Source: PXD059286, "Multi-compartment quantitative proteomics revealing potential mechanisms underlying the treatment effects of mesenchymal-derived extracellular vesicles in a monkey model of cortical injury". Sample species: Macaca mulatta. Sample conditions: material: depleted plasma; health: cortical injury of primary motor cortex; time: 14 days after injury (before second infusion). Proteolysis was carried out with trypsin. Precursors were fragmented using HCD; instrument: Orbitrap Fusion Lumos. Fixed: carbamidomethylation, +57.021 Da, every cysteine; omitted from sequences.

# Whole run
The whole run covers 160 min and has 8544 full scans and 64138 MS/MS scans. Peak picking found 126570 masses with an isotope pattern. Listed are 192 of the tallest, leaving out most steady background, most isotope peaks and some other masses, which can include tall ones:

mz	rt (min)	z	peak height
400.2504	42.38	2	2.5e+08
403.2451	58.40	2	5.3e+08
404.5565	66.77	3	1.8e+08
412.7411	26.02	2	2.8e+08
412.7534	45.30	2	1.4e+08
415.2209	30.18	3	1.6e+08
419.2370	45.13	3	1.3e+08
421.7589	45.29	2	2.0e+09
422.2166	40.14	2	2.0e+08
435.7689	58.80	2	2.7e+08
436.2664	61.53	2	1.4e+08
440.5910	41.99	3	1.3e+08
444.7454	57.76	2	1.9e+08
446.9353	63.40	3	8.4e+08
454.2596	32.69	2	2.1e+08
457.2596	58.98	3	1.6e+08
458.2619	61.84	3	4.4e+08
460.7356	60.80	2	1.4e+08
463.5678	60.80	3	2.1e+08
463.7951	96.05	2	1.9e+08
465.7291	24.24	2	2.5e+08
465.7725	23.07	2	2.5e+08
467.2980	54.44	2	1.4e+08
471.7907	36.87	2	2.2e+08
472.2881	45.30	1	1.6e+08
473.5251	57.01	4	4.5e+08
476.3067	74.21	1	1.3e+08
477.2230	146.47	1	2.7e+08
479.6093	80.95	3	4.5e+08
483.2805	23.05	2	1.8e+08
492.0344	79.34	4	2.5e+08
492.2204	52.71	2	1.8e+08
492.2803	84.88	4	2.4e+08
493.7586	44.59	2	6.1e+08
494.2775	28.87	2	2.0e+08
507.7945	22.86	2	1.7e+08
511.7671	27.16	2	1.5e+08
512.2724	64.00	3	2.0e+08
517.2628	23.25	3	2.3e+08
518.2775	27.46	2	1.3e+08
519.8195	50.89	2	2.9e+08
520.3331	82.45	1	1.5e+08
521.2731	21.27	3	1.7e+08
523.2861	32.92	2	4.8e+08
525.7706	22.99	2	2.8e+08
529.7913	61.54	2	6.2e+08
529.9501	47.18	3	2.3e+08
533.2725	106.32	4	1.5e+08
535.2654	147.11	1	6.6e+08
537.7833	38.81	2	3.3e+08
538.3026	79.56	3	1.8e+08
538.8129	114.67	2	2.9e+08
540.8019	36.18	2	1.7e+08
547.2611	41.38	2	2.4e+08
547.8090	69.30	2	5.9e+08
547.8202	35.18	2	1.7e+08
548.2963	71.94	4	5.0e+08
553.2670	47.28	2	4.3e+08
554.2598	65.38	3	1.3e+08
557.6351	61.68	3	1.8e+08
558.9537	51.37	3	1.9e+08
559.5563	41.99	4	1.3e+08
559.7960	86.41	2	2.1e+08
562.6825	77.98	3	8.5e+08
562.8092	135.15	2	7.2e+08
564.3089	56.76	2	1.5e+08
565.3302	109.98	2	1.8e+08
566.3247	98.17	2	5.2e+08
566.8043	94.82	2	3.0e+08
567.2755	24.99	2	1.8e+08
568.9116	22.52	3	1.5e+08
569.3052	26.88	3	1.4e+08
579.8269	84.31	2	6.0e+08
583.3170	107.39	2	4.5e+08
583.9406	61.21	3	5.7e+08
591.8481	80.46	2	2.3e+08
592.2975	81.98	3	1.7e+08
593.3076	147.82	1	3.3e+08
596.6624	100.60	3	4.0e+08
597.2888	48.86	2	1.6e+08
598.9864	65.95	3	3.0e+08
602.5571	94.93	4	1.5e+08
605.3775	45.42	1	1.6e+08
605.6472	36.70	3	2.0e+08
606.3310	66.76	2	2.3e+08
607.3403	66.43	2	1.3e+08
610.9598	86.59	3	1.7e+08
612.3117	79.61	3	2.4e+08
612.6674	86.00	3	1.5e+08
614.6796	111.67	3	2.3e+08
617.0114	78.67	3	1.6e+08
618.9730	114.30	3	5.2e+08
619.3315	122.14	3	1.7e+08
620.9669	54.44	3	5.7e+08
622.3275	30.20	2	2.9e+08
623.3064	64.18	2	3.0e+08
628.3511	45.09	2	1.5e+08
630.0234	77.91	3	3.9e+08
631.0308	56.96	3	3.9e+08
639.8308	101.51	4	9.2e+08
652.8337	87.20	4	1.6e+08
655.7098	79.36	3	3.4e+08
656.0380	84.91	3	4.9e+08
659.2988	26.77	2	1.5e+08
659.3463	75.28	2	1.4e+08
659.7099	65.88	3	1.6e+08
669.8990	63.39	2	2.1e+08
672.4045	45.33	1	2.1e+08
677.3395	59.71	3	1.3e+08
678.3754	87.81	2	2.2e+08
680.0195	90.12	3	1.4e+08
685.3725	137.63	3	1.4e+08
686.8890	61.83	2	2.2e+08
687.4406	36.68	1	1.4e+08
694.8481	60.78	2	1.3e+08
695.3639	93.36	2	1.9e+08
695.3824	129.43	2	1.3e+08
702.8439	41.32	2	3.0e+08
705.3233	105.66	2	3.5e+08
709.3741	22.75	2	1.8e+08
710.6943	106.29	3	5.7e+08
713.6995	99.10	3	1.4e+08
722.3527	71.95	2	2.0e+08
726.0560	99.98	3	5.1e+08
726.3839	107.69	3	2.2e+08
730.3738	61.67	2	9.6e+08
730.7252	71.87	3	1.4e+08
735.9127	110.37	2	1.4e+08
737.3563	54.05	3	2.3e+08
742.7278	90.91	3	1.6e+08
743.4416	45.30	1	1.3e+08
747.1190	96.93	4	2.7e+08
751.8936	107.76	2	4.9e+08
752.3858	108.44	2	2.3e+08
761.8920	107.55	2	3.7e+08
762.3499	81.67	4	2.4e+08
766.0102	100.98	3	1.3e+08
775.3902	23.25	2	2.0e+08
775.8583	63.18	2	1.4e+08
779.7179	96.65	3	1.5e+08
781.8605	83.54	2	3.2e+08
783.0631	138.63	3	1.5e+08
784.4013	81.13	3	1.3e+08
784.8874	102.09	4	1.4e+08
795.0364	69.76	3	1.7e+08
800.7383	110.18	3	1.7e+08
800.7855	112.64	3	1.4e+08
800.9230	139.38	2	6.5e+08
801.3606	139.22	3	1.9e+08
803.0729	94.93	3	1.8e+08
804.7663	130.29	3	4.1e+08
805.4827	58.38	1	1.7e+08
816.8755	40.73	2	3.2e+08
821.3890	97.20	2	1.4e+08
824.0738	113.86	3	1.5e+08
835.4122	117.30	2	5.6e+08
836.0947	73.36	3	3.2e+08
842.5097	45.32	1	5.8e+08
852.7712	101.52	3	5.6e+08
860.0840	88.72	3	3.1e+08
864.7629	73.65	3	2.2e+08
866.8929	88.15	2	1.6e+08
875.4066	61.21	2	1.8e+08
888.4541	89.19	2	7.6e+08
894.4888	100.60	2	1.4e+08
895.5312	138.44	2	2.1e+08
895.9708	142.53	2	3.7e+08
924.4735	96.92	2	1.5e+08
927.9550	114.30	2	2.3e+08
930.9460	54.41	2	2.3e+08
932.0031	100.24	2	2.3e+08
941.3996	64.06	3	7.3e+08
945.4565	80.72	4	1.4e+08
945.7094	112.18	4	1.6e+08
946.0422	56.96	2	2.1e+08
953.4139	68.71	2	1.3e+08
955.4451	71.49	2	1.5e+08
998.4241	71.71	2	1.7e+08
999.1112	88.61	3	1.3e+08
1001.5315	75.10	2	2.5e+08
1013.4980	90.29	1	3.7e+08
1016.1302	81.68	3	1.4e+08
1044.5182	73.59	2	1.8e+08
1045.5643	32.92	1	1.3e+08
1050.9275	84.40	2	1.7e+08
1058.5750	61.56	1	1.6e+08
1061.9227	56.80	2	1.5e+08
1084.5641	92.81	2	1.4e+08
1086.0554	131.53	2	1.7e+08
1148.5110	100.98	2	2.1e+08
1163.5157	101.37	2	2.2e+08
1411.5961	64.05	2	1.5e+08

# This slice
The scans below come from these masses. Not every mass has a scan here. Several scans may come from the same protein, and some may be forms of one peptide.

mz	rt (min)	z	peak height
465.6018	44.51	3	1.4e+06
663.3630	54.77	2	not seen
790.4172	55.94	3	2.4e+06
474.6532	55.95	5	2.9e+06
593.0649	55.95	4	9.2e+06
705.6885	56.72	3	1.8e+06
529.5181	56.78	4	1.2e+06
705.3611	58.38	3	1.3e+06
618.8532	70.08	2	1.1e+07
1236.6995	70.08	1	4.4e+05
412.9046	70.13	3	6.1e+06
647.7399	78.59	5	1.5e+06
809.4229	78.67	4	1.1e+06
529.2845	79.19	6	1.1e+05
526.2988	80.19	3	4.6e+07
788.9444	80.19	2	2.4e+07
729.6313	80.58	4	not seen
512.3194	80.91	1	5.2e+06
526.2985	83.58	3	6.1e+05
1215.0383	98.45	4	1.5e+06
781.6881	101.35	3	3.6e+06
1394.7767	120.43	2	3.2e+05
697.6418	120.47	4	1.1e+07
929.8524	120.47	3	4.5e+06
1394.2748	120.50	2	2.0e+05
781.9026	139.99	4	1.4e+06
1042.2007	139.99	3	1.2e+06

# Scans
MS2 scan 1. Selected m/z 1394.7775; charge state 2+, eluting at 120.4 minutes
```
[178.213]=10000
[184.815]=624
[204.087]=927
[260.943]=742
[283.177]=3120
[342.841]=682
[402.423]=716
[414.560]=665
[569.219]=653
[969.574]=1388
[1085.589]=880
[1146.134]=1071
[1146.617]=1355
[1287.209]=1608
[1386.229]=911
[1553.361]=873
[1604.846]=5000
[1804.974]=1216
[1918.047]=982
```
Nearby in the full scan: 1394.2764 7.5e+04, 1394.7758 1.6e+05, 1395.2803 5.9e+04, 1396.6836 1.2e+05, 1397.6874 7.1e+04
ID: ITPGKPYILTVPGHLDEIQLDIQAR isolated at M+1 (fairly confident, 90%)
Source protein: Complement C4-B preproprotein (C4B, H9YW54)
Annotated peaks:
* 1604.85 = y14
* 283.18 = internal PGK
* 1287.21 = y23(2+)
* 1804.97 = y16
* 1146.13 = y20(2+)
* 1918.05 = y17
* 1085.59 = y9

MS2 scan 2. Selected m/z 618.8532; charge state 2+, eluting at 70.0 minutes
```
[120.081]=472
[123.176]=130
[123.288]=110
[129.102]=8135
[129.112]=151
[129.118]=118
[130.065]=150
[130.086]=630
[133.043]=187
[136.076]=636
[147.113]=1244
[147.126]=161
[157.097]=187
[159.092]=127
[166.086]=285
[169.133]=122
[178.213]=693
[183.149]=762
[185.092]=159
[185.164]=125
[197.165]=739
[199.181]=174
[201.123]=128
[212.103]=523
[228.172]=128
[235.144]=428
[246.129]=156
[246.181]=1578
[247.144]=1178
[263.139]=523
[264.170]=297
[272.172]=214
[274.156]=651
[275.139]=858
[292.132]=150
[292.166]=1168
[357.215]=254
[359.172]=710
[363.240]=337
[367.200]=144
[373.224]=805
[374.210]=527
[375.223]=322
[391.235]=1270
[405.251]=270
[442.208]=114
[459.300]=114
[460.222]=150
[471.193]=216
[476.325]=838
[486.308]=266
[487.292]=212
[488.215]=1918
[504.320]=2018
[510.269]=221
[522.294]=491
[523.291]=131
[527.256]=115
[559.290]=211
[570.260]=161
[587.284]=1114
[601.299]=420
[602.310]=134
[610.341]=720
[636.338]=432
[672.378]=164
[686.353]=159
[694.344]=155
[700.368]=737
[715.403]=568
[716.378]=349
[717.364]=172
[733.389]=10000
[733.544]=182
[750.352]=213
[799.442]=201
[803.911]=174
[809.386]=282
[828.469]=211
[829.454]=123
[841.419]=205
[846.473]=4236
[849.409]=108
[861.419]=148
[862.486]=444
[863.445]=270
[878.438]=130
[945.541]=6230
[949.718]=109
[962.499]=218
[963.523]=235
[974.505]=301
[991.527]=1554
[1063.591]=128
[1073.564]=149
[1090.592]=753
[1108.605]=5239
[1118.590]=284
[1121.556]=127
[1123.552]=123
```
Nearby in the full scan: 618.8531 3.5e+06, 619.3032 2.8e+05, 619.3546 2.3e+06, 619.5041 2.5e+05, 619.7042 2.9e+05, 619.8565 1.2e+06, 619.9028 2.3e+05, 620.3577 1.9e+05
ID: KYVLPNFEVK (confident, 99%)
Source protein: Complement C4-B preproprotein (C4B, H9YW54)
Annotated peaks:
* 733.39 = y6
* 129.10 = y1-H2O
* 945.54 = y8
* 1108.61 = y9
* 846.47 = y7
* 504.32 = b4
* 488.22 = internal PNFE
* 246.18 = y2
* 991.53 = b8
* 391.24 = b3
* 147.11 = y1
* 292.17 = b2
* 587.28 = internal PNFEV
* 275.14 = b2-NH3
* 476.33 = a4
* 373.22 = b3-H2O
* 1090.59 = b9
* 610.34 = parent-NH3(2+)
* 359.17 = internal PNF
* 274.16 = b2-H2O
* 136.08 = imm Y
* 130.09 = y1-NH3
* 374.21 = b3-NH3
* 212.10 = internal PN
* 263.14 = internal YV
* 522.29 = y4
* 120.08 = imm F
* 862.49 = b7
* 636.34 = y5
* 235.14 = internal YV-CO
* 363.24 = a3
* 375.22 = y3
* 974.51 = b8-NH3
* 264.17 = a2
* 486.31 = b4-H2O
* 357.22 = y3-H2O
* 487.29 = b4-NH3
* 828.47 = y7-H2O
* 1073.56 = b9-NH3
* 367.20 = y6(2+)
* 228.17 = y2-H2O
* 829.45 = y7-NH3

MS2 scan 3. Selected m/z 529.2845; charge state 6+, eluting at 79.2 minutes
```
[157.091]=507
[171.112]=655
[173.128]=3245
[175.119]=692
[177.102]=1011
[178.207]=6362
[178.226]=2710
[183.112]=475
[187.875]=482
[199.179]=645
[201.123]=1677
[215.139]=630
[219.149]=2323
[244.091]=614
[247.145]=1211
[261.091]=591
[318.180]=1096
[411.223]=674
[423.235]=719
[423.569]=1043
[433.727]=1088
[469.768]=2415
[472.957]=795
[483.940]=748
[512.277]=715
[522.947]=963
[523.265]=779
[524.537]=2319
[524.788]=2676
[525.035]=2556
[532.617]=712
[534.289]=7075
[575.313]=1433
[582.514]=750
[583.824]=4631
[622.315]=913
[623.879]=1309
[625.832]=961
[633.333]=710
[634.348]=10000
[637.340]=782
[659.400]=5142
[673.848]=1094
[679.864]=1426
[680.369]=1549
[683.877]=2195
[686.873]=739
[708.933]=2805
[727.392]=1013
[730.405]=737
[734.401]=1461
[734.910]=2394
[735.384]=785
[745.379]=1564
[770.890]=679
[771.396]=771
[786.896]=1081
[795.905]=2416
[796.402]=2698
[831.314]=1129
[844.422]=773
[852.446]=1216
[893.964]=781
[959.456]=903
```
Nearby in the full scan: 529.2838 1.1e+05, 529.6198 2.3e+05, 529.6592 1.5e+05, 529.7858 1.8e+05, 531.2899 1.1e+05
ID: VFALDQKMRPSTDTITVTVENSHGLRVR (fairly confident, 90%)
Source protein: Complement C4-B preproprotein (C4B, H9YW54)
Annotated peaks:
* 634.35 = y11(2+)
* 534.29 = y9(2+)
* 583.82 = y10(2+)
* 173.13 = internal TV-CO
* 796.40 = b14(2+) iso1
* 795.91 = b14(2+)
* 469.77 = y8(2+)
* 734.91 = y13(2+) iso1
* 219.15 = a2
* 683.88 = y12(2+)
* 201.12 = internal TV
* 745.38 = b13(2+)
* 734.40 = y13(2+)
* 575.31 = y10-NH3(2+)
* 852.45 = b15(2+)
* 247.15 = b2
* 318.18 = b3
* 786.90 = b14-H2O(2+)
* 423.57 = y11(3+) iso1
* 625.83 = y11-NH3(2+)
* 637.34 = b11(2+)
* 893.96 = b16-H2O(2+)
* 423.24 = y11(3+)
* 175.12 = y1
* 171.11 = internal GL
* 215.14 = internal TI
* 244.09 = internal DQ
* 183.11 = internal TV-H2O

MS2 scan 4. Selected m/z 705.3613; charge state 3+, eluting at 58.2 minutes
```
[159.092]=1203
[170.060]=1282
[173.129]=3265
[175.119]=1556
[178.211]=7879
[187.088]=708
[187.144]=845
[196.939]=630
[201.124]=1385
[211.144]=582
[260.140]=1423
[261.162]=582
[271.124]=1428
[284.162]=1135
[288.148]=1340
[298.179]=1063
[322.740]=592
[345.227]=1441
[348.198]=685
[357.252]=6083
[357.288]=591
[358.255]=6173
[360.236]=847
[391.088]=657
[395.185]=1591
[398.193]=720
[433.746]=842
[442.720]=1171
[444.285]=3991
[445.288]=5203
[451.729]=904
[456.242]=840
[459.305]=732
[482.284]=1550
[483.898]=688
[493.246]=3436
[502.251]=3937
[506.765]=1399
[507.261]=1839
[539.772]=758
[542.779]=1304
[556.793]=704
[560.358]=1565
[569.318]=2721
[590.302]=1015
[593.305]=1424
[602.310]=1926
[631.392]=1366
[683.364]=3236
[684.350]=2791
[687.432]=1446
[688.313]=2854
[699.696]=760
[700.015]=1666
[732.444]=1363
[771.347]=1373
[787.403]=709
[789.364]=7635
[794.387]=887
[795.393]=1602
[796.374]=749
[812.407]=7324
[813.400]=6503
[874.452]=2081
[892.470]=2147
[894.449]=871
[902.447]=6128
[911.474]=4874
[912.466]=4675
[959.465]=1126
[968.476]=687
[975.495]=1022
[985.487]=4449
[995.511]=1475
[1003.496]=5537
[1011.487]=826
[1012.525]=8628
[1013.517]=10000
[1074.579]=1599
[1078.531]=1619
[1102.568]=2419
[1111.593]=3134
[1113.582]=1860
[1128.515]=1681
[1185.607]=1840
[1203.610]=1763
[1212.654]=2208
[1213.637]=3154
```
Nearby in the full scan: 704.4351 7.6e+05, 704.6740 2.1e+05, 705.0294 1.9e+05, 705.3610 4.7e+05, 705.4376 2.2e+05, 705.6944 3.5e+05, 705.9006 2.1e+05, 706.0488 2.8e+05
ID: MRPSTDTITVTVENSHGLR (confident, 99%)
Source protein: Complement C4-B preproprotein (C4B, H9YW54)
Annotated peaks:
* 1012.53 = y9
* 789.36 = b7
* 812.41 = y7
* 902.45 = b8
* 1003.50 = b9
* 911.47 = y8
* 985.49 = b9-H2O
* 502.25 = b9(2+)
* 493.25 = b9-H2O(2+)
* 173.13 = internal TV-CO
* 683.36 = y6
* 1111.59 = y10
* 688.31 = b6
* 569.32 = y5
* 1102.57 = b10
* 1212.65 = y11
* 874.45 = a8
* 602.31 = b11(2+)
* 1185.61 = b11-H2O
* 1203.61 = b11
* 395.19 = b7(2+)
* 175.12 = y1
* 482.28 = y4
* 345.23 = y3
* 271.12 = b2-NH3
* 593.31 = b11-H2O(2+)
* 506.77 = y9(2+)
* 201.12 = internal TV
* 771.35 = b7-H2O
* 288.15 = b2
* 542.78 = b10-H2O(2+)
* 442.72 = b8-H2O(2+)
* 975.50 = a9
* 451.73 = b8(2+)
* 794.39 = y7-H2O
* 894.45 = y8-NH3
* 456.24 = y8(2+)
* 699.70 = parent-NH3(3+)
* 398.19 = y7-NH3(2+)

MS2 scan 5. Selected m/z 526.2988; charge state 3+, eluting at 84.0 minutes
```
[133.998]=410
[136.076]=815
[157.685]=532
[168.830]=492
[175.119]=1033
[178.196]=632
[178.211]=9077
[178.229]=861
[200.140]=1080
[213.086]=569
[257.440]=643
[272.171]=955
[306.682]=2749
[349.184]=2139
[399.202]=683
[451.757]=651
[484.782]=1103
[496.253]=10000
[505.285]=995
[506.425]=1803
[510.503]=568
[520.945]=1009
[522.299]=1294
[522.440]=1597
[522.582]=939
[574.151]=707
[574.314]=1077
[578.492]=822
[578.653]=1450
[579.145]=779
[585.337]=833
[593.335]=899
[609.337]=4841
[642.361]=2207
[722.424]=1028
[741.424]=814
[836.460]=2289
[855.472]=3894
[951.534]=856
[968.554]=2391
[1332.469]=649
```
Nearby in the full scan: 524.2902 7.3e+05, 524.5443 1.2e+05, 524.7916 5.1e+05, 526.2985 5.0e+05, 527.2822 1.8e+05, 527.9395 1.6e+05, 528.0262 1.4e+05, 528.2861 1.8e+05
ID: KTNIQGVNLLFSSR (confident, 99%)
Source protein: Complement C4-B preproprotein (C4B, H9YW54)
Annotated peaks:
* 496.25 = y4
* 609.34 = y5
* 855.47 = b8
* 968.55 = b9
* 836.46 = y7
* 642.36 = b6
* 349.18 = y3
* 484.78 = b9(2+)
* 175.12 = y1
* 722.42 = y6
* 951.53 = b9-NH3
* 585.34 = b5
* 741.42 = b7
* 399.20 = internal QGVN

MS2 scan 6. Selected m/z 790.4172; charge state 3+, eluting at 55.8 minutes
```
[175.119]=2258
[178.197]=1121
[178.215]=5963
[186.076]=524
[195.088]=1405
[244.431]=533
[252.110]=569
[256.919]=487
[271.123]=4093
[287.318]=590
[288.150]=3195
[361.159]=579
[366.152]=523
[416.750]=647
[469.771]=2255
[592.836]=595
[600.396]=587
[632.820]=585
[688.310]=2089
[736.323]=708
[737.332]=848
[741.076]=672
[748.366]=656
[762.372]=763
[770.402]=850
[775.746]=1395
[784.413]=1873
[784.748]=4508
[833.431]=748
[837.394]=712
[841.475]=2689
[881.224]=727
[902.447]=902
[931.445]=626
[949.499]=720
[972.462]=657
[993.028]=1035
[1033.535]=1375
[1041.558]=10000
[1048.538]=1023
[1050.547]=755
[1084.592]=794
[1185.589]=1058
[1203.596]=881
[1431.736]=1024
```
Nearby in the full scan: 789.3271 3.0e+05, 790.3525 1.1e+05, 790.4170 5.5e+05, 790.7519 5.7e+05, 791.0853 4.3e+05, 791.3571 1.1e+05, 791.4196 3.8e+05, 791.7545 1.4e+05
Compared with scan 4, this peptide measures about 255.17 Da heavier. Recurring here: scan 4's b2, b6, b8, b11 and y1. Moved by the same mass: that scan's y3 to 600.40 (y5 here).
ID: MRPSTDTITVTVENSHGLRVR (confident, 99%)
Source protein: Complement C4-B preproprotein (C4B, H9YW54)
Annotated peaks:
* 1041.56 = y19(2+)
* 784.75 = parent-NH3(3+)
* 271.12 = b2-NH3
* 288.15 = b2
* 841.48 = y15(2+)
* 175.12 = y1
* 469.77 = y8(2+)
* 688.31 = b6
* 784.41 = parent-H2O(3+)
* 195.09 = internal HG
* 1185.59 = b11-H2O
* 993.03 = y18(2+)
* 1431.74 = b13
* 1048.54 = b19(2+)
* 902.45 = b8
* 1203.60 = b11
* 1050.55 = y9-NH3
* 949.50 = y17(2+)
* 600.40 = y5

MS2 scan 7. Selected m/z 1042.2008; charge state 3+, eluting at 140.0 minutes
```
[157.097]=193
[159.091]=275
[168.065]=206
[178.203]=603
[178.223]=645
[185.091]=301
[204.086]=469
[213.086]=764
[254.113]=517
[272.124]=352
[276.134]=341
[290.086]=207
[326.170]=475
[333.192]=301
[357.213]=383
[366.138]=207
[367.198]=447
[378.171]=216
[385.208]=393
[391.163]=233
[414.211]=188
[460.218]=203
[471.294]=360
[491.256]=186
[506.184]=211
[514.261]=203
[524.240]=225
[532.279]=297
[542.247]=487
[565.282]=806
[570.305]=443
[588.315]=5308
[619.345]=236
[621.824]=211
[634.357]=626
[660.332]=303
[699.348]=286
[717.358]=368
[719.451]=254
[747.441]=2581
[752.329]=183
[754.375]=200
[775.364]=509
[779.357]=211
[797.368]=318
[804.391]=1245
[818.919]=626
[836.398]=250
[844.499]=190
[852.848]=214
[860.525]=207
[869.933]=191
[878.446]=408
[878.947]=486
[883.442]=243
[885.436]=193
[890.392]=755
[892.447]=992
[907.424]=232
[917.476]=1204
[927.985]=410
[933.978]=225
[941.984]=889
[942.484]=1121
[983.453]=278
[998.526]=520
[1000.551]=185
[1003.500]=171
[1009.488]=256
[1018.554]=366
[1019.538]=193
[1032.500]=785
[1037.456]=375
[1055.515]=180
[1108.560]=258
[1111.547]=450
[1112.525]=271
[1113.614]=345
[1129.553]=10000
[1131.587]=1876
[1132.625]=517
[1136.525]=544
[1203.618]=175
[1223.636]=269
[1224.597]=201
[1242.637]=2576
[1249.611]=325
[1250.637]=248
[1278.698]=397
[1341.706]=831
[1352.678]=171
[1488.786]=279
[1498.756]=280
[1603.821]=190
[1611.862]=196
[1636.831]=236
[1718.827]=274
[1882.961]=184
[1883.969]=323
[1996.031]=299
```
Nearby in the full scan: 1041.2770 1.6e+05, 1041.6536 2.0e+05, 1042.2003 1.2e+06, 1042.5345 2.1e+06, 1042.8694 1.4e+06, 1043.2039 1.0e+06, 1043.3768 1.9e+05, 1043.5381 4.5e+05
ID: KKDVYLPSSIFQDDFVIPDISEPGTWK (confident, 99%)
Source protein: Complement C4-B preproprotein (C4B, H9YW54)
Annotated peaks:
* 1129.55 = y10
* 588.32 = y5
* 747.44 = b6
* 1242.64 = y11
* 804.39 = y7
* 917.48 = y8
* 942.48 = b16(2+) iso1
* 892.45 = b15(2+)
* 941.98 = b16(2+)
* 1341.71 = y12
* 565.28 = y10(2+)
* 1032.50 = y9
* 213.09 = internal PD
* 634.36 = b5
* 818.92 = b14(2+)
* 998.53 = b17(2+)
* 254.11 = internal PSS-H2O
* 542.25 = internal PDISE
* 326.17 = internal IPD
* 1111.55 = y10-H2O
* 570.31 = y5-H2O
* 1278.70 = b11
* 385.21 = internal LPSS
* 717.36 = y6
* 1018.55 = b9
* 471.29 = b4
* 272.12 = internal PSS
* 276.13 = internal FQ
* 1883.97 = b16 iso1
* 660.33 = internal PSSIFQ
* 185.09 = internal PS
* 333.19 = y2
* 1996.03 = b17
* 532.28 = internal PSSIF
* 699.35 = y6-H2O
* 1498.76 = y26(2+)
* 1488.79 = y13
* 159.09 = imm W
* 1718.83 = y15
* 1112.53 = y10-NH3
* 719.45 = a6
* 883.44 = b15-H2O(2+)
* 1636.83 = b14
* 391.16 = internal FQD
* 621.82 = y11(2+)
* 157.10 = internal PS-CO
* 844.50 = b7
* 491.26 = y4
* 1000.55 = b9-H2O
* 1882.96 = b16

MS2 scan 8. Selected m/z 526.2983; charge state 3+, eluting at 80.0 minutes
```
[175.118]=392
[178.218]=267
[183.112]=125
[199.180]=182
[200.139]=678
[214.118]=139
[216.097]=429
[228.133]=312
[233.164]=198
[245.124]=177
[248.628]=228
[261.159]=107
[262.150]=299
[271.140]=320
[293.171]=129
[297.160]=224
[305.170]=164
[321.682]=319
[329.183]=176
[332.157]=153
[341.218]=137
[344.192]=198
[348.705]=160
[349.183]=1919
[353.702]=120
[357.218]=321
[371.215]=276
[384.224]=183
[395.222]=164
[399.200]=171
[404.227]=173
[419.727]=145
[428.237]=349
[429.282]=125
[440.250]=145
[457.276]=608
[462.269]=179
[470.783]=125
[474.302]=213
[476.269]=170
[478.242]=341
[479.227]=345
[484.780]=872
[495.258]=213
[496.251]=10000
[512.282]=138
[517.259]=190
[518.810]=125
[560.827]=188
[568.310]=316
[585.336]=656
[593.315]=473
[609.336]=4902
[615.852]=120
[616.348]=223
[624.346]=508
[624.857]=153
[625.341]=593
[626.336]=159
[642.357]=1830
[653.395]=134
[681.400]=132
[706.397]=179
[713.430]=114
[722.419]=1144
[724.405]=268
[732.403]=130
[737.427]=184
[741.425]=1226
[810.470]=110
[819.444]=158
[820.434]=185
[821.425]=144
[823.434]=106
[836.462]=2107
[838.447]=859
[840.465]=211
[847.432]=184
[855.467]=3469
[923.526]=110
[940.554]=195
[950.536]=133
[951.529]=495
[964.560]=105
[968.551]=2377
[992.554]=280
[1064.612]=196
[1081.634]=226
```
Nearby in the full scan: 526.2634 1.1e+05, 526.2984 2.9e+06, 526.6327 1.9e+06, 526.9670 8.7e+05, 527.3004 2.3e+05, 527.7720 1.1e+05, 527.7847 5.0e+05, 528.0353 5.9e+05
The same precursor as scan 5, but 4 min earlier. Shared peaks include that scan's b9, b9(2+), y1, y3, y4, y5, y6 and y7.
ID: KTNIQGVNLLFSSR (confident, 99%)
Source protein: Complement C4-B preproprotein (C4B, H9YW54)
Annotated peaks:
* 496.25 = y4
* 609.34 = y5
* 855.47 = b8
* 968.55 = b9
* 836.46 = y7
* 349.18 = y3
* 642.36 = b6
* 741.43 = b7
* 722.42 = y6
* 484.78 = b9(2+)
* 838.45 = b8-NH3
* 200.14 = internal NI-CO
* 585.34 = b5
* 457.28 = b4
* 624.35 = b6-H2O
* 951.53 = b9-NH3
* 216.10 = internal TN
* 175.12 = y1
* 428.24 = b8(2+)
* 479.23 = y4-NH3
* 478.24 = y4-H2O
* 271.14 = internal GVN
* 321.68 = b6(2+)
* 568.31 = b5-NH3
* 228.13 = internal NI
* 262.15 = y2
* 992.55 = y9
* 371.22 = b7(2+)
* 248.63 = y4(2+)
* 1081.63 = b10
* 233.16 = internal LF-CO
* 344.19 = b3
* 1064.61 = b10-NH3
* 940.55 = a9
* 384.22 = internal GVNL
* 245.12 = y2-NH3
* 329.18 = internal TNI
* 399.20 = internal QGVN
* 476.27 = b9-NH3(2+)
* 305.17 = y5(2+)
* 332.16 = y3-NH3
* 419.73 = b8-NH3(2+)
* 440.25 = b4-NH3
* 214.12 = internal VN
* 341.22 = internal NLL
* 950.54 = b9-H2O
* 293.17 = b5(2+)
* 429.28 = a4
* 713.43 = a7
* 261.16 = internal LF

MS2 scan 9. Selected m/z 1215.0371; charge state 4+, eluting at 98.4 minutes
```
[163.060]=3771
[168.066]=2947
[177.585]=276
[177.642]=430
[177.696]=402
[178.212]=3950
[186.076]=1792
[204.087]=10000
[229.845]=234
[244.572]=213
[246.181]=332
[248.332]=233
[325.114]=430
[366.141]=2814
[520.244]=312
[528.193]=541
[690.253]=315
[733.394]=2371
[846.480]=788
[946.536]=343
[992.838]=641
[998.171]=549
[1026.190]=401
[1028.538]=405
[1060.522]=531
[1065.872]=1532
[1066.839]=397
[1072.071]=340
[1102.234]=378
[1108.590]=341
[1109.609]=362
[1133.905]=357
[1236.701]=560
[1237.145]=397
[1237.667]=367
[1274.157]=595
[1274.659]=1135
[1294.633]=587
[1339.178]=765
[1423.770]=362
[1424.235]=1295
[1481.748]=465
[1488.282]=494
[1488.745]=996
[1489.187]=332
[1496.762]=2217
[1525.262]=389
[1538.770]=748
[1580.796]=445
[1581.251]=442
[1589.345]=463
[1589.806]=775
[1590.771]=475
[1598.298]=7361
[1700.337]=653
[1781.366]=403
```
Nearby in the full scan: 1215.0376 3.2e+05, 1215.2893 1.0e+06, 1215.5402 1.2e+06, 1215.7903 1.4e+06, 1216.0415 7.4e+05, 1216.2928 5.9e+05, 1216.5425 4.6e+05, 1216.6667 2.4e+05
ID: FSDGLESN(HexNAc2Hex9)SSTQFEVKKYVLPNFEVK (fairly confident, 90%)
Source protein: Complement C4-B preproprotein (C4B, H9YW54)
Annotated peaks:
* 204.09 = HexNAc
* 1598.30 = Y1(2+)
* 168.07 = HexNAc-2H2O
* 366.14 = HexHexNAc
* 733.39 = y6
* 1496.76 = Y0(2+)
* 186.08 = HexNAc-H2O
* 1065.87 = Y1(3+)
* 846.48 = y7
* 1236.70 = y10
* 998.17 = Y0(3+)
* 528.19 = Hex2HexNAc
* 1237.15 = y21(2+)
* 1108.59 = y9
* 1072.07 = y18(2+)
* 246.18 = y2
* 520.24 = b5

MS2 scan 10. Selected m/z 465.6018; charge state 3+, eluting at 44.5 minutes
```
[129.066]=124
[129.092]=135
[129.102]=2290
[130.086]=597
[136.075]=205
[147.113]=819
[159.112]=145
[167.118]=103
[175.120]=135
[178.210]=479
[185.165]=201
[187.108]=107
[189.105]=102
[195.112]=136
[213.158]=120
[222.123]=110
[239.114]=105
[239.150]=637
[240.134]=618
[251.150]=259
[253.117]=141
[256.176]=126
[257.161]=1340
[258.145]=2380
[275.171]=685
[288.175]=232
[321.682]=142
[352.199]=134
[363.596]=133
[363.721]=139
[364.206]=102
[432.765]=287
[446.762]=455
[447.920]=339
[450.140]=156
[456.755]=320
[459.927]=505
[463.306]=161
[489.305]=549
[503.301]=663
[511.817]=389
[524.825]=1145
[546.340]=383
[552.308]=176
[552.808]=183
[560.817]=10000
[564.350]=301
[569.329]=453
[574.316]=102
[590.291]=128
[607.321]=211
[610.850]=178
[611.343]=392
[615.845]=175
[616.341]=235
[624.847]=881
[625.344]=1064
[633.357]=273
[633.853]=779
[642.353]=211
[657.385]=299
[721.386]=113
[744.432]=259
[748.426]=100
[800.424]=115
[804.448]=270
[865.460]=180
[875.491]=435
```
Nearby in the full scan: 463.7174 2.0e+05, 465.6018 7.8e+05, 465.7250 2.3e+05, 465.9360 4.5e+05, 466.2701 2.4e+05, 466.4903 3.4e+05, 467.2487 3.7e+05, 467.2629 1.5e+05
ID: VRYRVFALDQK (confident, 99%)
Source protein: Complement C4-B preproprotein (C4B, H9YW54)
Annotated peaks:
* 560.82 = b9(2+)
* 258.15 = y2-NH3
* 129.10 = y1-H2O
* 257.16 = y2-H2O
* 625.34 = b10(2+) iso1
* 624.85 = b10(2+)
* 147.11 = y1
* 275.17 = y2
* 503.30 = b8(2+)
* 239.15 = b2-NH3
* 130.09 = y1-NH3
* 459.93 = parent-NH3(3+)
* 446.76 = b7(2+)
* 875.49 = b7-NH3
* 657.39 = b5-NH3
* 804.45 = b6-NH3
* 616.34 = b10-NH3(2+)
* 288.18 = b4(2+)
* 136.08 = imm Y
* 552.81 = b9-NH3(2+) iso1
* 552.31 = b9-NH3(2+)
* 615.85 = b10-H2O(2+)
* 352.20 = y6-H2O(2+)
* 256.18 = b2
* 721.39 = y6
* 574.32 = y5

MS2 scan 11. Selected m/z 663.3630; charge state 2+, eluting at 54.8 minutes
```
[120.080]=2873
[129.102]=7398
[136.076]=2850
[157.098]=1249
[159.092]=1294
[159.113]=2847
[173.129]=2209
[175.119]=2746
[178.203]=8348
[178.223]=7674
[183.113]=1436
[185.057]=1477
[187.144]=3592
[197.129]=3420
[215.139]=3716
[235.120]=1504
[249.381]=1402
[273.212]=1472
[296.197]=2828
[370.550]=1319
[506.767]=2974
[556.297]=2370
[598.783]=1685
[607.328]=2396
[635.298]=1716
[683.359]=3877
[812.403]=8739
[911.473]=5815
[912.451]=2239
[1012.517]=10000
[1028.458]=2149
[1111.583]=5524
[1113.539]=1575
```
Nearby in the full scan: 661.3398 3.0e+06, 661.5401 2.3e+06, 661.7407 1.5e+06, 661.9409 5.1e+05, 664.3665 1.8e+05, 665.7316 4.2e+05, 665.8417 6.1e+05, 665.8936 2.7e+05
Relative to scan 4, this peptide measures about 788.35 Da lighter. The peaks in common include scan 4's y1, y6, y7, y8, y9, y9(2+) and y10. Moved by the same mass: that scan's b9 to 215.14 (b2 here).
ID: ITVTVENSHGLR (confident, 99%)
Source protein: Complement C4-B preproprotein (C4B, H9YW54)
Annotated peaks:
* 1012.52 = y9
* 812.40 = y7
* 911.47 = y8
* 1111.58 = y10
* 683.36 = y6
* 215.14 = b2
* 187.14 = a2
* 197.13 = b2-H2O
* 506.77 = y9(2+)
* 296.20 = b3-H2O
* 175.12 = y1
* 556.30 = y10(2+)

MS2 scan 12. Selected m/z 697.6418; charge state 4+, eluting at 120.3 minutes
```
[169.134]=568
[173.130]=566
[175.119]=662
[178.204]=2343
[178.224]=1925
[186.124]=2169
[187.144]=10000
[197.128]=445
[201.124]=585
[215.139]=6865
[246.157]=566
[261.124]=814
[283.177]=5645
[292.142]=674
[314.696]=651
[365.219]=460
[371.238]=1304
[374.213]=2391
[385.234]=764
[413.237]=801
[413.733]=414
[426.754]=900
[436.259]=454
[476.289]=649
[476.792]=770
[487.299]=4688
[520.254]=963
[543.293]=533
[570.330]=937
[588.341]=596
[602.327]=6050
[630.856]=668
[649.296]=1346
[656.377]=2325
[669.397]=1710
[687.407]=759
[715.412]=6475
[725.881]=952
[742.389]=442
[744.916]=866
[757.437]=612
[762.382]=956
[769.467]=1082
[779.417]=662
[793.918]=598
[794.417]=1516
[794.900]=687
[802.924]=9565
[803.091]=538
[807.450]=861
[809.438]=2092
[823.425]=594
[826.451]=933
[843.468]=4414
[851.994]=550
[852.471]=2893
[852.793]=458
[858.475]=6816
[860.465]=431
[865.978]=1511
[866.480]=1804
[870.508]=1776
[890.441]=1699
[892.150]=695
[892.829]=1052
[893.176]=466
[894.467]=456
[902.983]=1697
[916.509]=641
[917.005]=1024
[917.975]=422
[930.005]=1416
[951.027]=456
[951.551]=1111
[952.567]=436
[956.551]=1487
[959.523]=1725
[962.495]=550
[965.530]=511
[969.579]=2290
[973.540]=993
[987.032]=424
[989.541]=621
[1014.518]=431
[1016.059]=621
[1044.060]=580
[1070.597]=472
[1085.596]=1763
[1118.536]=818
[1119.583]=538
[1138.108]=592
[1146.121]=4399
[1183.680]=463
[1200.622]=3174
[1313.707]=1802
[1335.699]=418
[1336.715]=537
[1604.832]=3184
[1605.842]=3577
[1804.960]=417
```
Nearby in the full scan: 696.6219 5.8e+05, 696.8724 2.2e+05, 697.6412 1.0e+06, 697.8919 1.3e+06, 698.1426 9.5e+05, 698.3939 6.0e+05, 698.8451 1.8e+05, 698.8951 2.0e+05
ID: ITPGKPYILTVPGHLDEIQLDIQAR (confident, 99%)
Source protein: Complement C4-B preproprotein (C4B, H9YW54)
Annotated peaks:
* 187.14 = a2
* 802.92 = y14(2+)
* 215.14 = b2
* 858.48 = y23(3+)
* 715.41 = y6
* 602.33 = y5
* 283.18 = internal PGK
* 487.30 = y4
* 843.47 = y7
* 1146.12 = y20(2+)
* 1605.84 = y14 iso1
* 1604.83 = y14
* 1200.62 = y10
* 374.21 = y3
* 656.38 = internal PGKPYI
* 186.12 = internal GK
* 1313.71 = y11
* 870.51 = b8
* 1085.60 = y9
* 959.52 = y17(2+)
* 669.40 = b13(2+)
* 902.98 = y16(2+)
* 794.42 = y14-NH3(2+)
* 956.55 = y8
* 649.30 = internal PGHLDE
* 917.01 = b17(2+) iso1
* 520.25 = internal PGHLD
* 725.88 = y12(2+)
* 826.45 = y7-NH3
* 426.75 = b8-H2O(2+)
* 261.12 = internal PY
* 413.24 = y7-H2O(2+)
* 687.41 = internal PYILTV
* 892.15 = y24(3+)
* 292.14 = internal PGH
* 175.12 = y1
* 916.51 = b17(2+)
* 1016.06 = y18(2+)
* 793.92 = y14-H2O(2+)
* 588.34 = internal PYILT
* 201.12 = internal TV
* 246.16 = y2
* 173.13 = internal TV-CO
* 543.29 = internal PGKPY
* 894.47 = y16-NH3(2+)
* 197.13 = b2-H2O
* 1804.96 = y16

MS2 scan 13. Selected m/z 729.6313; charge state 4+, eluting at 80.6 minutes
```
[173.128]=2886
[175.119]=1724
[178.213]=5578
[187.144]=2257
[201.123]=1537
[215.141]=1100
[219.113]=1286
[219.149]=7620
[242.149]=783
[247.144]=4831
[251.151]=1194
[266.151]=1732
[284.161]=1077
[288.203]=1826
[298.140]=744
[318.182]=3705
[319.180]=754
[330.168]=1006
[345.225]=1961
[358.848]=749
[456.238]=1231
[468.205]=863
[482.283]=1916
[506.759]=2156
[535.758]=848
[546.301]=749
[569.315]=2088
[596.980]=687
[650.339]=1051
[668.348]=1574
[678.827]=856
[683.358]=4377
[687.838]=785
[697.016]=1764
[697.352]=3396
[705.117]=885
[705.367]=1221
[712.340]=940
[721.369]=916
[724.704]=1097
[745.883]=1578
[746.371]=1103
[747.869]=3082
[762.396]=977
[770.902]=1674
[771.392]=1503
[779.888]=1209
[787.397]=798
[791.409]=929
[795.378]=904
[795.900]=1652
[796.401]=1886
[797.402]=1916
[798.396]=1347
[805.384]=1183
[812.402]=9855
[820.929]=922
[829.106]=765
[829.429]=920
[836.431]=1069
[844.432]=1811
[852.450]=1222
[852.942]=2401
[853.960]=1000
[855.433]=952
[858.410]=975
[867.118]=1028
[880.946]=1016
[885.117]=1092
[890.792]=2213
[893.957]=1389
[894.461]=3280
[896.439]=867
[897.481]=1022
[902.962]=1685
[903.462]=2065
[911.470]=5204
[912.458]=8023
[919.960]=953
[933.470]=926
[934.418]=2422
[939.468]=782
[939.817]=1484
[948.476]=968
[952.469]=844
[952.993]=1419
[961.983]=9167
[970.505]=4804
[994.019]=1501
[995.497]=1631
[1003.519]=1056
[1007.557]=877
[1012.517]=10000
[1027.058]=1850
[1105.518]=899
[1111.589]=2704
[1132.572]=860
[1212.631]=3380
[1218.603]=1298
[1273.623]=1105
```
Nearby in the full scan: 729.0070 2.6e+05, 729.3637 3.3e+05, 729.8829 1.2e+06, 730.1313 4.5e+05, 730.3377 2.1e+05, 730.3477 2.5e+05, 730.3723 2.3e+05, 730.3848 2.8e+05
Relative to scan 3, the neutral mass is about 255.17 Da lighter. The peaks in common include that scan's b2, b3, b14(2+), b15(2+) and y1. Shifted by that mass, divided by the ion's charge: that scan's y10(2+) to 456.24 (y8(2+) here), y11(2+) to 506.76 (y9(2+) here).
ID: VFALDQKMRPSTDTITVTVENSHGLR (confident, 99%)
Source protein: Complement C4-B preproprotein (C4B, H9YW54)
Annotated peaks:
* 1012.52 = y9
* 812.40 = y7
* 219.15 = a2
* 911.47 = y8
* 247.14 = b2
* 683.36 = y6
* 318.18 = b3
* 1212.63 = y11
* 173.13 = internal TV-CO
* 1111.59 = y10
* 187.14 = internal TI-CO
* 506.76 = y9(2+)
* 569.32 = y5
* 903.46 = b16(2+) iso1
* 345.23 = y3
* 482.28 = y4
* 796.40 = b14(2+) iso1
* 288.20 = y2
* 175.12 = y1
* 902.96 = b16(2+)
* 795.90 = b14(2+)
* 995.50 = y9-NH3
* 201.12 = internal TV
* 771.39 = y14(2+)
* 994.02 = b18-H2O(2+)
* 893.96 = b16-H2O(2+)
* 219.11 = internal FA
* 456.24 = y8(2+)
* 852.45 = b15(2+)
* 705.37 = y19(3+)
* 215.14 = internal TI
* 650.34 = y23(4+)
* 330.17 = internal DTI
* 762.40 = y14-H2O(2+)
* 795.38 = y7-NH3

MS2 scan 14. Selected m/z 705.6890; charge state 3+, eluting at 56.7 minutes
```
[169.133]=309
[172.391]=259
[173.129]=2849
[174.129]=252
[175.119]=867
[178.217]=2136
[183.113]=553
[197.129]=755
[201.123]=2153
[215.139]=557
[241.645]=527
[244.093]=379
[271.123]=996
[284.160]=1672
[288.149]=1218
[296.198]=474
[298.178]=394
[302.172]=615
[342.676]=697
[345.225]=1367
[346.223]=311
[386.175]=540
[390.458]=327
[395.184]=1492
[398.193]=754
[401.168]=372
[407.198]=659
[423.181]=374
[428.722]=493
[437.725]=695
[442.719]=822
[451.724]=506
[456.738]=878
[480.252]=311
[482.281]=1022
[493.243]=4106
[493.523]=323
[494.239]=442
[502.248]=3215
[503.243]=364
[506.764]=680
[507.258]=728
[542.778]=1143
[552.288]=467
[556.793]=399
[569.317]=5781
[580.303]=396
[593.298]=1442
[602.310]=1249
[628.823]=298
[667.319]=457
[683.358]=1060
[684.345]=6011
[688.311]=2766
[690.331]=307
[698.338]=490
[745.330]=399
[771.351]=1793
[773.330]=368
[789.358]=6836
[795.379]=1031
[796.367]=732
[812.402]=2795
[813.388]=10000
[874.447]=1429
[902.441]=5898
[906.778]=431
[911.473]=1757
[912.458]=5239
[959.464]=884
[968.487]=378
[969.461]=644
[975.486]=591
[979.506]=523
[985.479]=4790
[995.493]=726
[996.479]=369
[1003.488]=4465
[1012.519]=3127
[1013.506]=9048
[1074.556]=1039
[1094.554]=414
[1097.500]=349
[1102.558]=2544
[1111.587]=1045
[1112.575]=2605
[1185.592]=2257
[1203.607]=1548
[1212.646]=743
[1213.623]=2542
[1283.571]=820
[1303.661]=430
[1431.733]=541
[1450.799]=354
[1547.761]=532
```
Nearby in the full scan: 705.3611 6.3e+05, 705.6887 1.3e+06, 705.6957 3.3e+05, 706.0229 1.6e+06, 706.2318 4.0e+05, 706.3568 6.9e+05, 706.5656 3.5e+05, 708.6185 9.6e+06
Compared with scan 4, this peptide measures about 0.98 Da heavier. Recurring here: scan 4's b9(2+), b10, b11, b11(2+), y1, y3, y4 and y5. Shifted by that mass, divided by the ion's charge: scan 4's y6 to 684.35, y7 to 813.39, y8 to 912.46, y8(2+) to 456.74, y9 to 1013.51.
ID: MRPSTDTITVTVEN(deam)SHGLR (confident, 99%)
Source protein: Complement C4-B preproprotein (C4B, H9YW54)
Annotated peaks:
* 813.39 = y7
* 1013.51 = y9
* 789.36 = b7
* 684.35 = y6
* 902.44 = b8
* 569.32 = y5
* 912.46 = y8
* 985.48 = b9-H2O
* 1003.49 = b9
* 493.24 = b9-H2O(2+)
* 502.25 = b9(2+)
* 173.13 = internal TV-CO
* 688.31 = b6
* 1112.58 = y10
* 1102.56 = b10
* 1213.62 = y11
* 1185.59 = b11-H2O
* 201.12 = internal TV
* 771.35 = b7-H2O
* 284.16 = internal TVT-H2O
* 1203.61 = b11
* 395.18 = b7(2+)
* 593.30 = b11-H2O(2+)
* 874.45 = a8
* 345.23 = y3
* 602.31 = b11(2+)
* 288.15 = b2
* 542.78 = b10-H2O(2+)
* 795.38 = y7-H2O
* 482.28 = y4
* 271.12 = b2-NH3
* 456.74 = y8(2+)
* 175.12 = y1
* 442.72 = b8-H2O(2+)
* 197.13 = internal TI-H2O
* 398.19 = y7-H2O(2+)
* 796.37 = y7-NH3
* 507.26 = y9(2+)
* 995.49 = y9-H2O
* 342.68 = y6(2+)
* 407.20 = y7(2+)
* 302.17 = internal TVT
* 215.14 = internal TI
* 183.11 = internal TV-H2O
* 1431.73 = b13
* 386.18 = b7-H2O(2+)
* 241.65 = y4(2+)
* 451.72 = b8(2+)
* 552.29 = y5-NH3
* 667.32 = y6-NH3
* 1094.55 = y10-H2O
* 556.79 = y10(2+)
* 401.17 = internal PSTD
* 996.48 = y9-NH3

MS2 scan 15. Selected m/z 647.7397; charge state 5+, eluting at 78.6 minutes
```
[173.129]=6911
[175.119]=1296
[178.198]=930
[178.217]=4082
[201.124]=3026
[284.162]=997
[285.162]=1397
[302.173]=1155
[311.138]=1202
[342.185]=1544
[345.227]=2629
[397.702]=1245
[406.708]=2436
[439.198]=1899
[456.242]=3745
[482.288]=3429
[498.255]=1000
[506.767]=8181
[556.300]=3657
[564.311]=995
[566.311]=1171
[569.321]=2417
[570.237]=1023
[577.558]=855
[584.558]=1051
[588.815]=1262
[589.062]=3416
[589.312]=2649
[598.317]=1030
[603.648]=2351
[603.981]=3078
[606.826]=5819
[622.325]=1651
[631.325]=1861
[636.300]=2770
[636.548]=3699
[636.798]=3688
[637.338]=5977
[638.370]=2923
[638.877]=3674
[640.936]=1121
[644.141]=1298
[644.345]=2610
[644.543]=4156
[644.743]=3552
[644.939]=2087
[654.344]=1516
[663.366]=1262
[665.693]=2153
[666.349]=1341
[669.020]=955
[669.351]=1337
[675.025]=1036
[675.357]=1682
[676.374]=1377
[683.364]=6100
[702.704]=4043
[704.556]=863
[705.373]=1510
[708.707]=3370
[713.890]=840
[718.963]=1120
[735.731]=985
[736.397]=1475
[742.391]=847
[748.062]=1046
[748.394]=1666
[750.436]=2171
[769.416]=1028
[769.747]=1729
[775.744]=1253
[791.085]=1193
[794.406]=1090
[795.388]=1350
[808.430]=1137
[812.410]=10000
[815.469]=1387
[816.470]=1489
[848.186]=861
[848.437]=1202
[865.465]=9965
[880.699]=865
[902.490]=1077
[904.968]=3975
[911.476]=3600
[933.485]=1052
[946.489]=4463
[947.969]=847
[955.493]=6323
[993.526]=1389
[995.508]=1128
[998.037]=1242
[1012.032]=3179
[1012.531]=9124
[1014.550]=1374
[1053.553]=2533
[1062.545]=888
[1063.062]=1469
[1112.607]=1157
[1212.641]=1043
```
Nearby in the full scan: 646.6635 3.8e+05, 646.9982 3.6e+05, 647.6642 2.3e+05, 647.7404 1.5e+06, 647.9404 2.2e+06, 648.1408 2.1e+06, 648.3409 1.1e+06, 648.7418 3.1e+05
Against scan 13, this peptide measures about 319.17 Da heavier. Shared peaks include that scan's y6, y7, y8, y8(2+), y9, y9(2+), y11 and y19(3+). Moved by the same mass, divided by the ion's charge: that scan's b2 to 566.31 (b4 here), b14(2+) to 955.49 (b16(2+) here), b15(2+) to 1012.03 (b17(2+) here), b16(2+) to 1062.55 (b18(2+) here).
ID: YRVFALDQKMRPSTDTITVTVENSHGLR (confident, 99%)
Source protein: Complement C4-B preproprotein (C4B, H9YW54)
Annotated peaks:
* 812.41 = y7
* 865.47 = b7
* 1012.53 = y9
* 506.77 = y9(2+)
* 173.13 = internal TV-CO
* 955.49 = b16(2+)
* 683.36 = y6
* 606.83 = y11(2+)
* 946.49 = b16-H2O(2+)
* 644.54 = parent-NH3(5+) iso1
* 904.97 = b15(2+)
* 456.24 = y8(2+)
* 556.30 = y10(2+)
* 911.48 = y8
* 644.74 = parent-NH3(5+) iso2
* 482.29 = y4
* 708.71 = b18(3+)
* 1012.03 = b17(2+)
* 603.98 = b15(3+) iso1
* 201.12 = internal TV
* 345.23 = y3
* 644.35 = parent-NH3(5+)
* 1053.55 = b18-H2O(2+)
* 406.71 = y7(2+)
* 569.32 = y5
* 603.65 = b15(3+)
* 750.44 = b6
* 644.94 = parent-NH3(5+) iso3
* 675.36 = b17(3+) iso1
* 748.39 = y20(3+) iso1
* 342.19 = y6(2+)
* 705.37 = y19(3+)
* 285.16 = y5(2+)
* 993.53 = b8
* 795.39 = y7-NH3
* 644.14 = parent-H2O(5+)
* 175.12 = y1
* 663.37 = y12(2+)
* 397.70 = y7-H2O(2+)
* 848.44 = b7-NH3
* 566.31 = b4
* 302.17 = internal TVT
* 808.43 = b21(3+)
* 995.51 = y9-NH3
* 794.41 = y7-H2O
* 748.06 = y20(3+)
* 1212.64 = y11
* 675.03 = b17(3+)
* 598.32 = y11-NH3(2+)
* 498.26 = y9-NH3(2+)
* 284.16 = internal TVT-H2O
* 1062.55 = b18(2+)
* 713.89 = y13(2+)

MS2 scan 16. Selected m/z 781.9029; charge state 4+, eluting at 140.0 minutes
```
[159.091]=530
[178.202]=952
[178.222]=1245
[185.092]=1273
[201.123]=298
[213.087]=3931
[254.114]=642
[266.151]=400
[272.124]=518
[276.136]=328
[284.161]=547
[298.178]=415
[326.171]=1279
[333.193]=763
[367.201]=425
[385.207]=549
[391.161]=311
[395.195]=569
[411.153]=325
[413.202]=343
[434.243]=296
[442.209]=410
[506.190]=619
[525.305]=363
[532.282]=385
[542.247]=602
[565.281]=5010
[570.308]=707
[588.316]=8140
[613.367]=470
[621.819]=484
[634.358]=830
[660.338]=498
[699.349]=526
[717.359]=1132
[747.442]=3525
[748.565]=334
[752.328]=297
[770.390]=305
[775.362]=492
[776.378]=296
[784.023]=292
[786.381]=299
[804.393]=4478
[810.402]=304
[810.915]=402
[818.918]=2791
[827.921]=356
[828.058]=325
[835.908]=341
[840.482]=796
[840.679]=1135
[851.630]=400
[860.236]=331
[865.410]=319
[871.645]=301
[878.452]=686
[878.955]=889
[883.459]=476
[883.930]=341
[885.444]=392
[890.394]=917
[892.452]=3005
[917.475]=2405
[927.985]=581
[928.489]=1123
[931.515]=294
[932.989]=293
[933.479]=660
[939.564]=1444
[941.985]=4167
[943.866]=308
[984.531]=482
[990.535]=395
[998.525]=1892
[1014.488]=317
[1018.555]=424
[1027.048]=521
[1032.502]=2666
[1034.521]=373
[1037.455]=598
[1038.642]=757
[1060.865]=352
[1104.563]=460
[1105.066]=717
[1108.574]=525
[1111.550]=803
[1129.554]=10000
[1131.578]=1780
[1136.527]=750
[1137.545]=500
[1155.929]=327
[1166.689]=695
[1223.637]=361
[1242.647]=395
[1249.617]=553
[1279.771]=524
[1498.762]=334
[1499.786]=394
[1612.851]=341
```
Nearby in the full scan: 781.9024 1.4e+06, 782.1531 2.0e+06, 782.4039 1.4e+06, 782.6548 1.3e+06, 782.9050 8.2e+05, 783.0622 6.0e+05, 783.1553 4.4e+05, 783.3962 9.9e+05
The same neutral mass as scan 7, at another charge and at about the same time. The peaks in common include that scan's y7, y8, y9, y10, y10(2+), y11, y11(2+) and y26(2+).
ID: KKDVYLPSSIFQDDFVIPDISEPGTWK (confident, 99%)
Source protein: Complement C4-B preproprotein (C4B, H9YW54)
Annotated peaks:
* 1129.55 = y10
* 588.32 = y5
* 565.28 = y10(2+)
* 804.39 = y7
* 941.99 = b16(2+)
* 213.09 = internal PD
* 747.44 = b6
* 892.45 = b15(2+)
* 818.92 = b14(2+)
* 1032.50 = y9
* 917.48 = y8
* 998.53 = b17(2+)
* 326.17 = internal IPD
* 185.09 = internal PS
* 717.36 = y6
* 634.36 = b5
* 1111.55 = y10-H2O
* 333.19 = y2
* 1105.07 = b19(2+) iso1
* 570.31 = y5-H2O
* 933.48 = b16-NH3(2+)
* 254.11 = internal PSS-H2O
* 506.19 = internal FQDD
* 542.25 = internal PDISE
* 385.21 = internal LPSS
* 159.09 = imm W
* 699.35 = y6-H2O
* 272.12 = internal PSS
* 660.34 = internal PSSIFQ
* 621.82 = y11(2+)
* 1104.56 = b19(2+)
* 1018.56 = b9
* 298.18 = internal LPS
* 442.21 = internal PGTW
* 1242.65 = y11
* 532.28 = internal PSSIF
* 413.20 = internal PDIS
* 883.93 = b15-NH3(2+)
* 1498.76 = y26(2+)
* 276.14 = internal FQ
* 1014.49 = y9-H2O
* 391.16 = internal FQD
* 810.40 = b14-NH3(2+)
* 786.38 = y7-H2O
* 201.12 = internal SI
* 434.24 = y3
* 932.99 = b16-H2O(2+)

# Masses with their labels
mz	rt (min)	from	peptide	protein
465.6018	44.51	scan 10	VRYRVFALDQK	C4B
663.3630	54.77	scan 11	ITVTVENSHGLR	C4B
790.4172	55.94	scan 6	MRPSTDTITVTVENSHGLRVR	C4B
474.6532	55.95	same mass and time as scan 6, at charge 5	MRPSTDTITVTVENSHGLRVR	C4B
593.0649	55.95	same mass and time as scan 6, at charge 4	MRPSTDTITVTVENSHGLRVR	C4B
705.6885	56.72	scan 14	MRPSTDTITVTVEN(deam)SHGLR	C4B
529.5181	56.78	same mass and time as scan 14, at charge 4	MRPSTDTITVTVEN(deam)SHGLR	C4B
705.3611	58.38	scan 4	MRPSTDTITVTVENSHGLR	C4B
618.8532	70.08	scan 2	KYVLPNFEVK	C4B
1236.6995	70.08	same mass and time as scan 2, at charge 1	KYVLPNFEVK	C4B
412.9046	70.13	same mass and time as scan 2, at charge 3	KYVLPNFEVK	C4B
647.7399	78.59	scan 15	YRVFALDQKMRPSTDTITVTVENSHGLR	C4B
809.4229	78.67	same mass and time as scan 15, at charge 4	YRVFALDQKMRPSTDTITVTVENSHGLR	C4B
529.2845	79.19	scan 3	VFALDQKMRPSTDTITVTVENSHGLRVR	C4B
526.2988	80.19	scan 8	KTNIQGVNLLFSSR	C4B
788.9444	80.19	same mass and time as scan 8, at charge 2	KTNIQGVNLLFSSR	C4B
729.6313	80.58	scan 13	VFALDQKMRPSTDTITVTVENSHGLR	C4B
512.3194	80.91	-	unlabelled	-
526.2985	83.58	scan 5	KTNIQGVNLLFSSR	C4B
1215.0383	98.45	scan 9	FSDGLESN(HexNAc2Hex9)SSTQFEVKKYVLPNFEVK	C4B
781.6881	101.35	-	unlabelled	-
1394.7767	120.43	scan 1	ITPGKPYILTVPGHLDEIQLDIQAR isolated at M+1	C4B
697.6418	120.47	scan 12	ITPGKPYILTVPGHLDEIQLDIQAR	C4B
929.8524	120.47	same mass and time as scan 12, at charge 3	ITPGKPYILTVPGHLDEIQLDIQAR	C4B
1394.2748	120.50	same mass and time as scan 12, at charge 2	ITPGKPYILTVPGHLDEIQLDIQAR	C4B
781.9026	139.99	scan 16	KKDVYLPSSIFQDDFVIPDISEPGTWK	C4B
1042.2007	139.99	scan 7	KKDVYLPSSIFQDDFVIPDISEPGTWK	C4B

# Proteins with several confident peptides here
- Scans 1, 2, 3, 4, 5, 6, 7, 8, 9, 10, 11, 12, 13, 14, 15 and 16: 12 peptides of Complement C4-B preproprotein (C4B, H9YW54). These scans cover residues 124-137, 156-214 and 219-269 of its 1744 residues.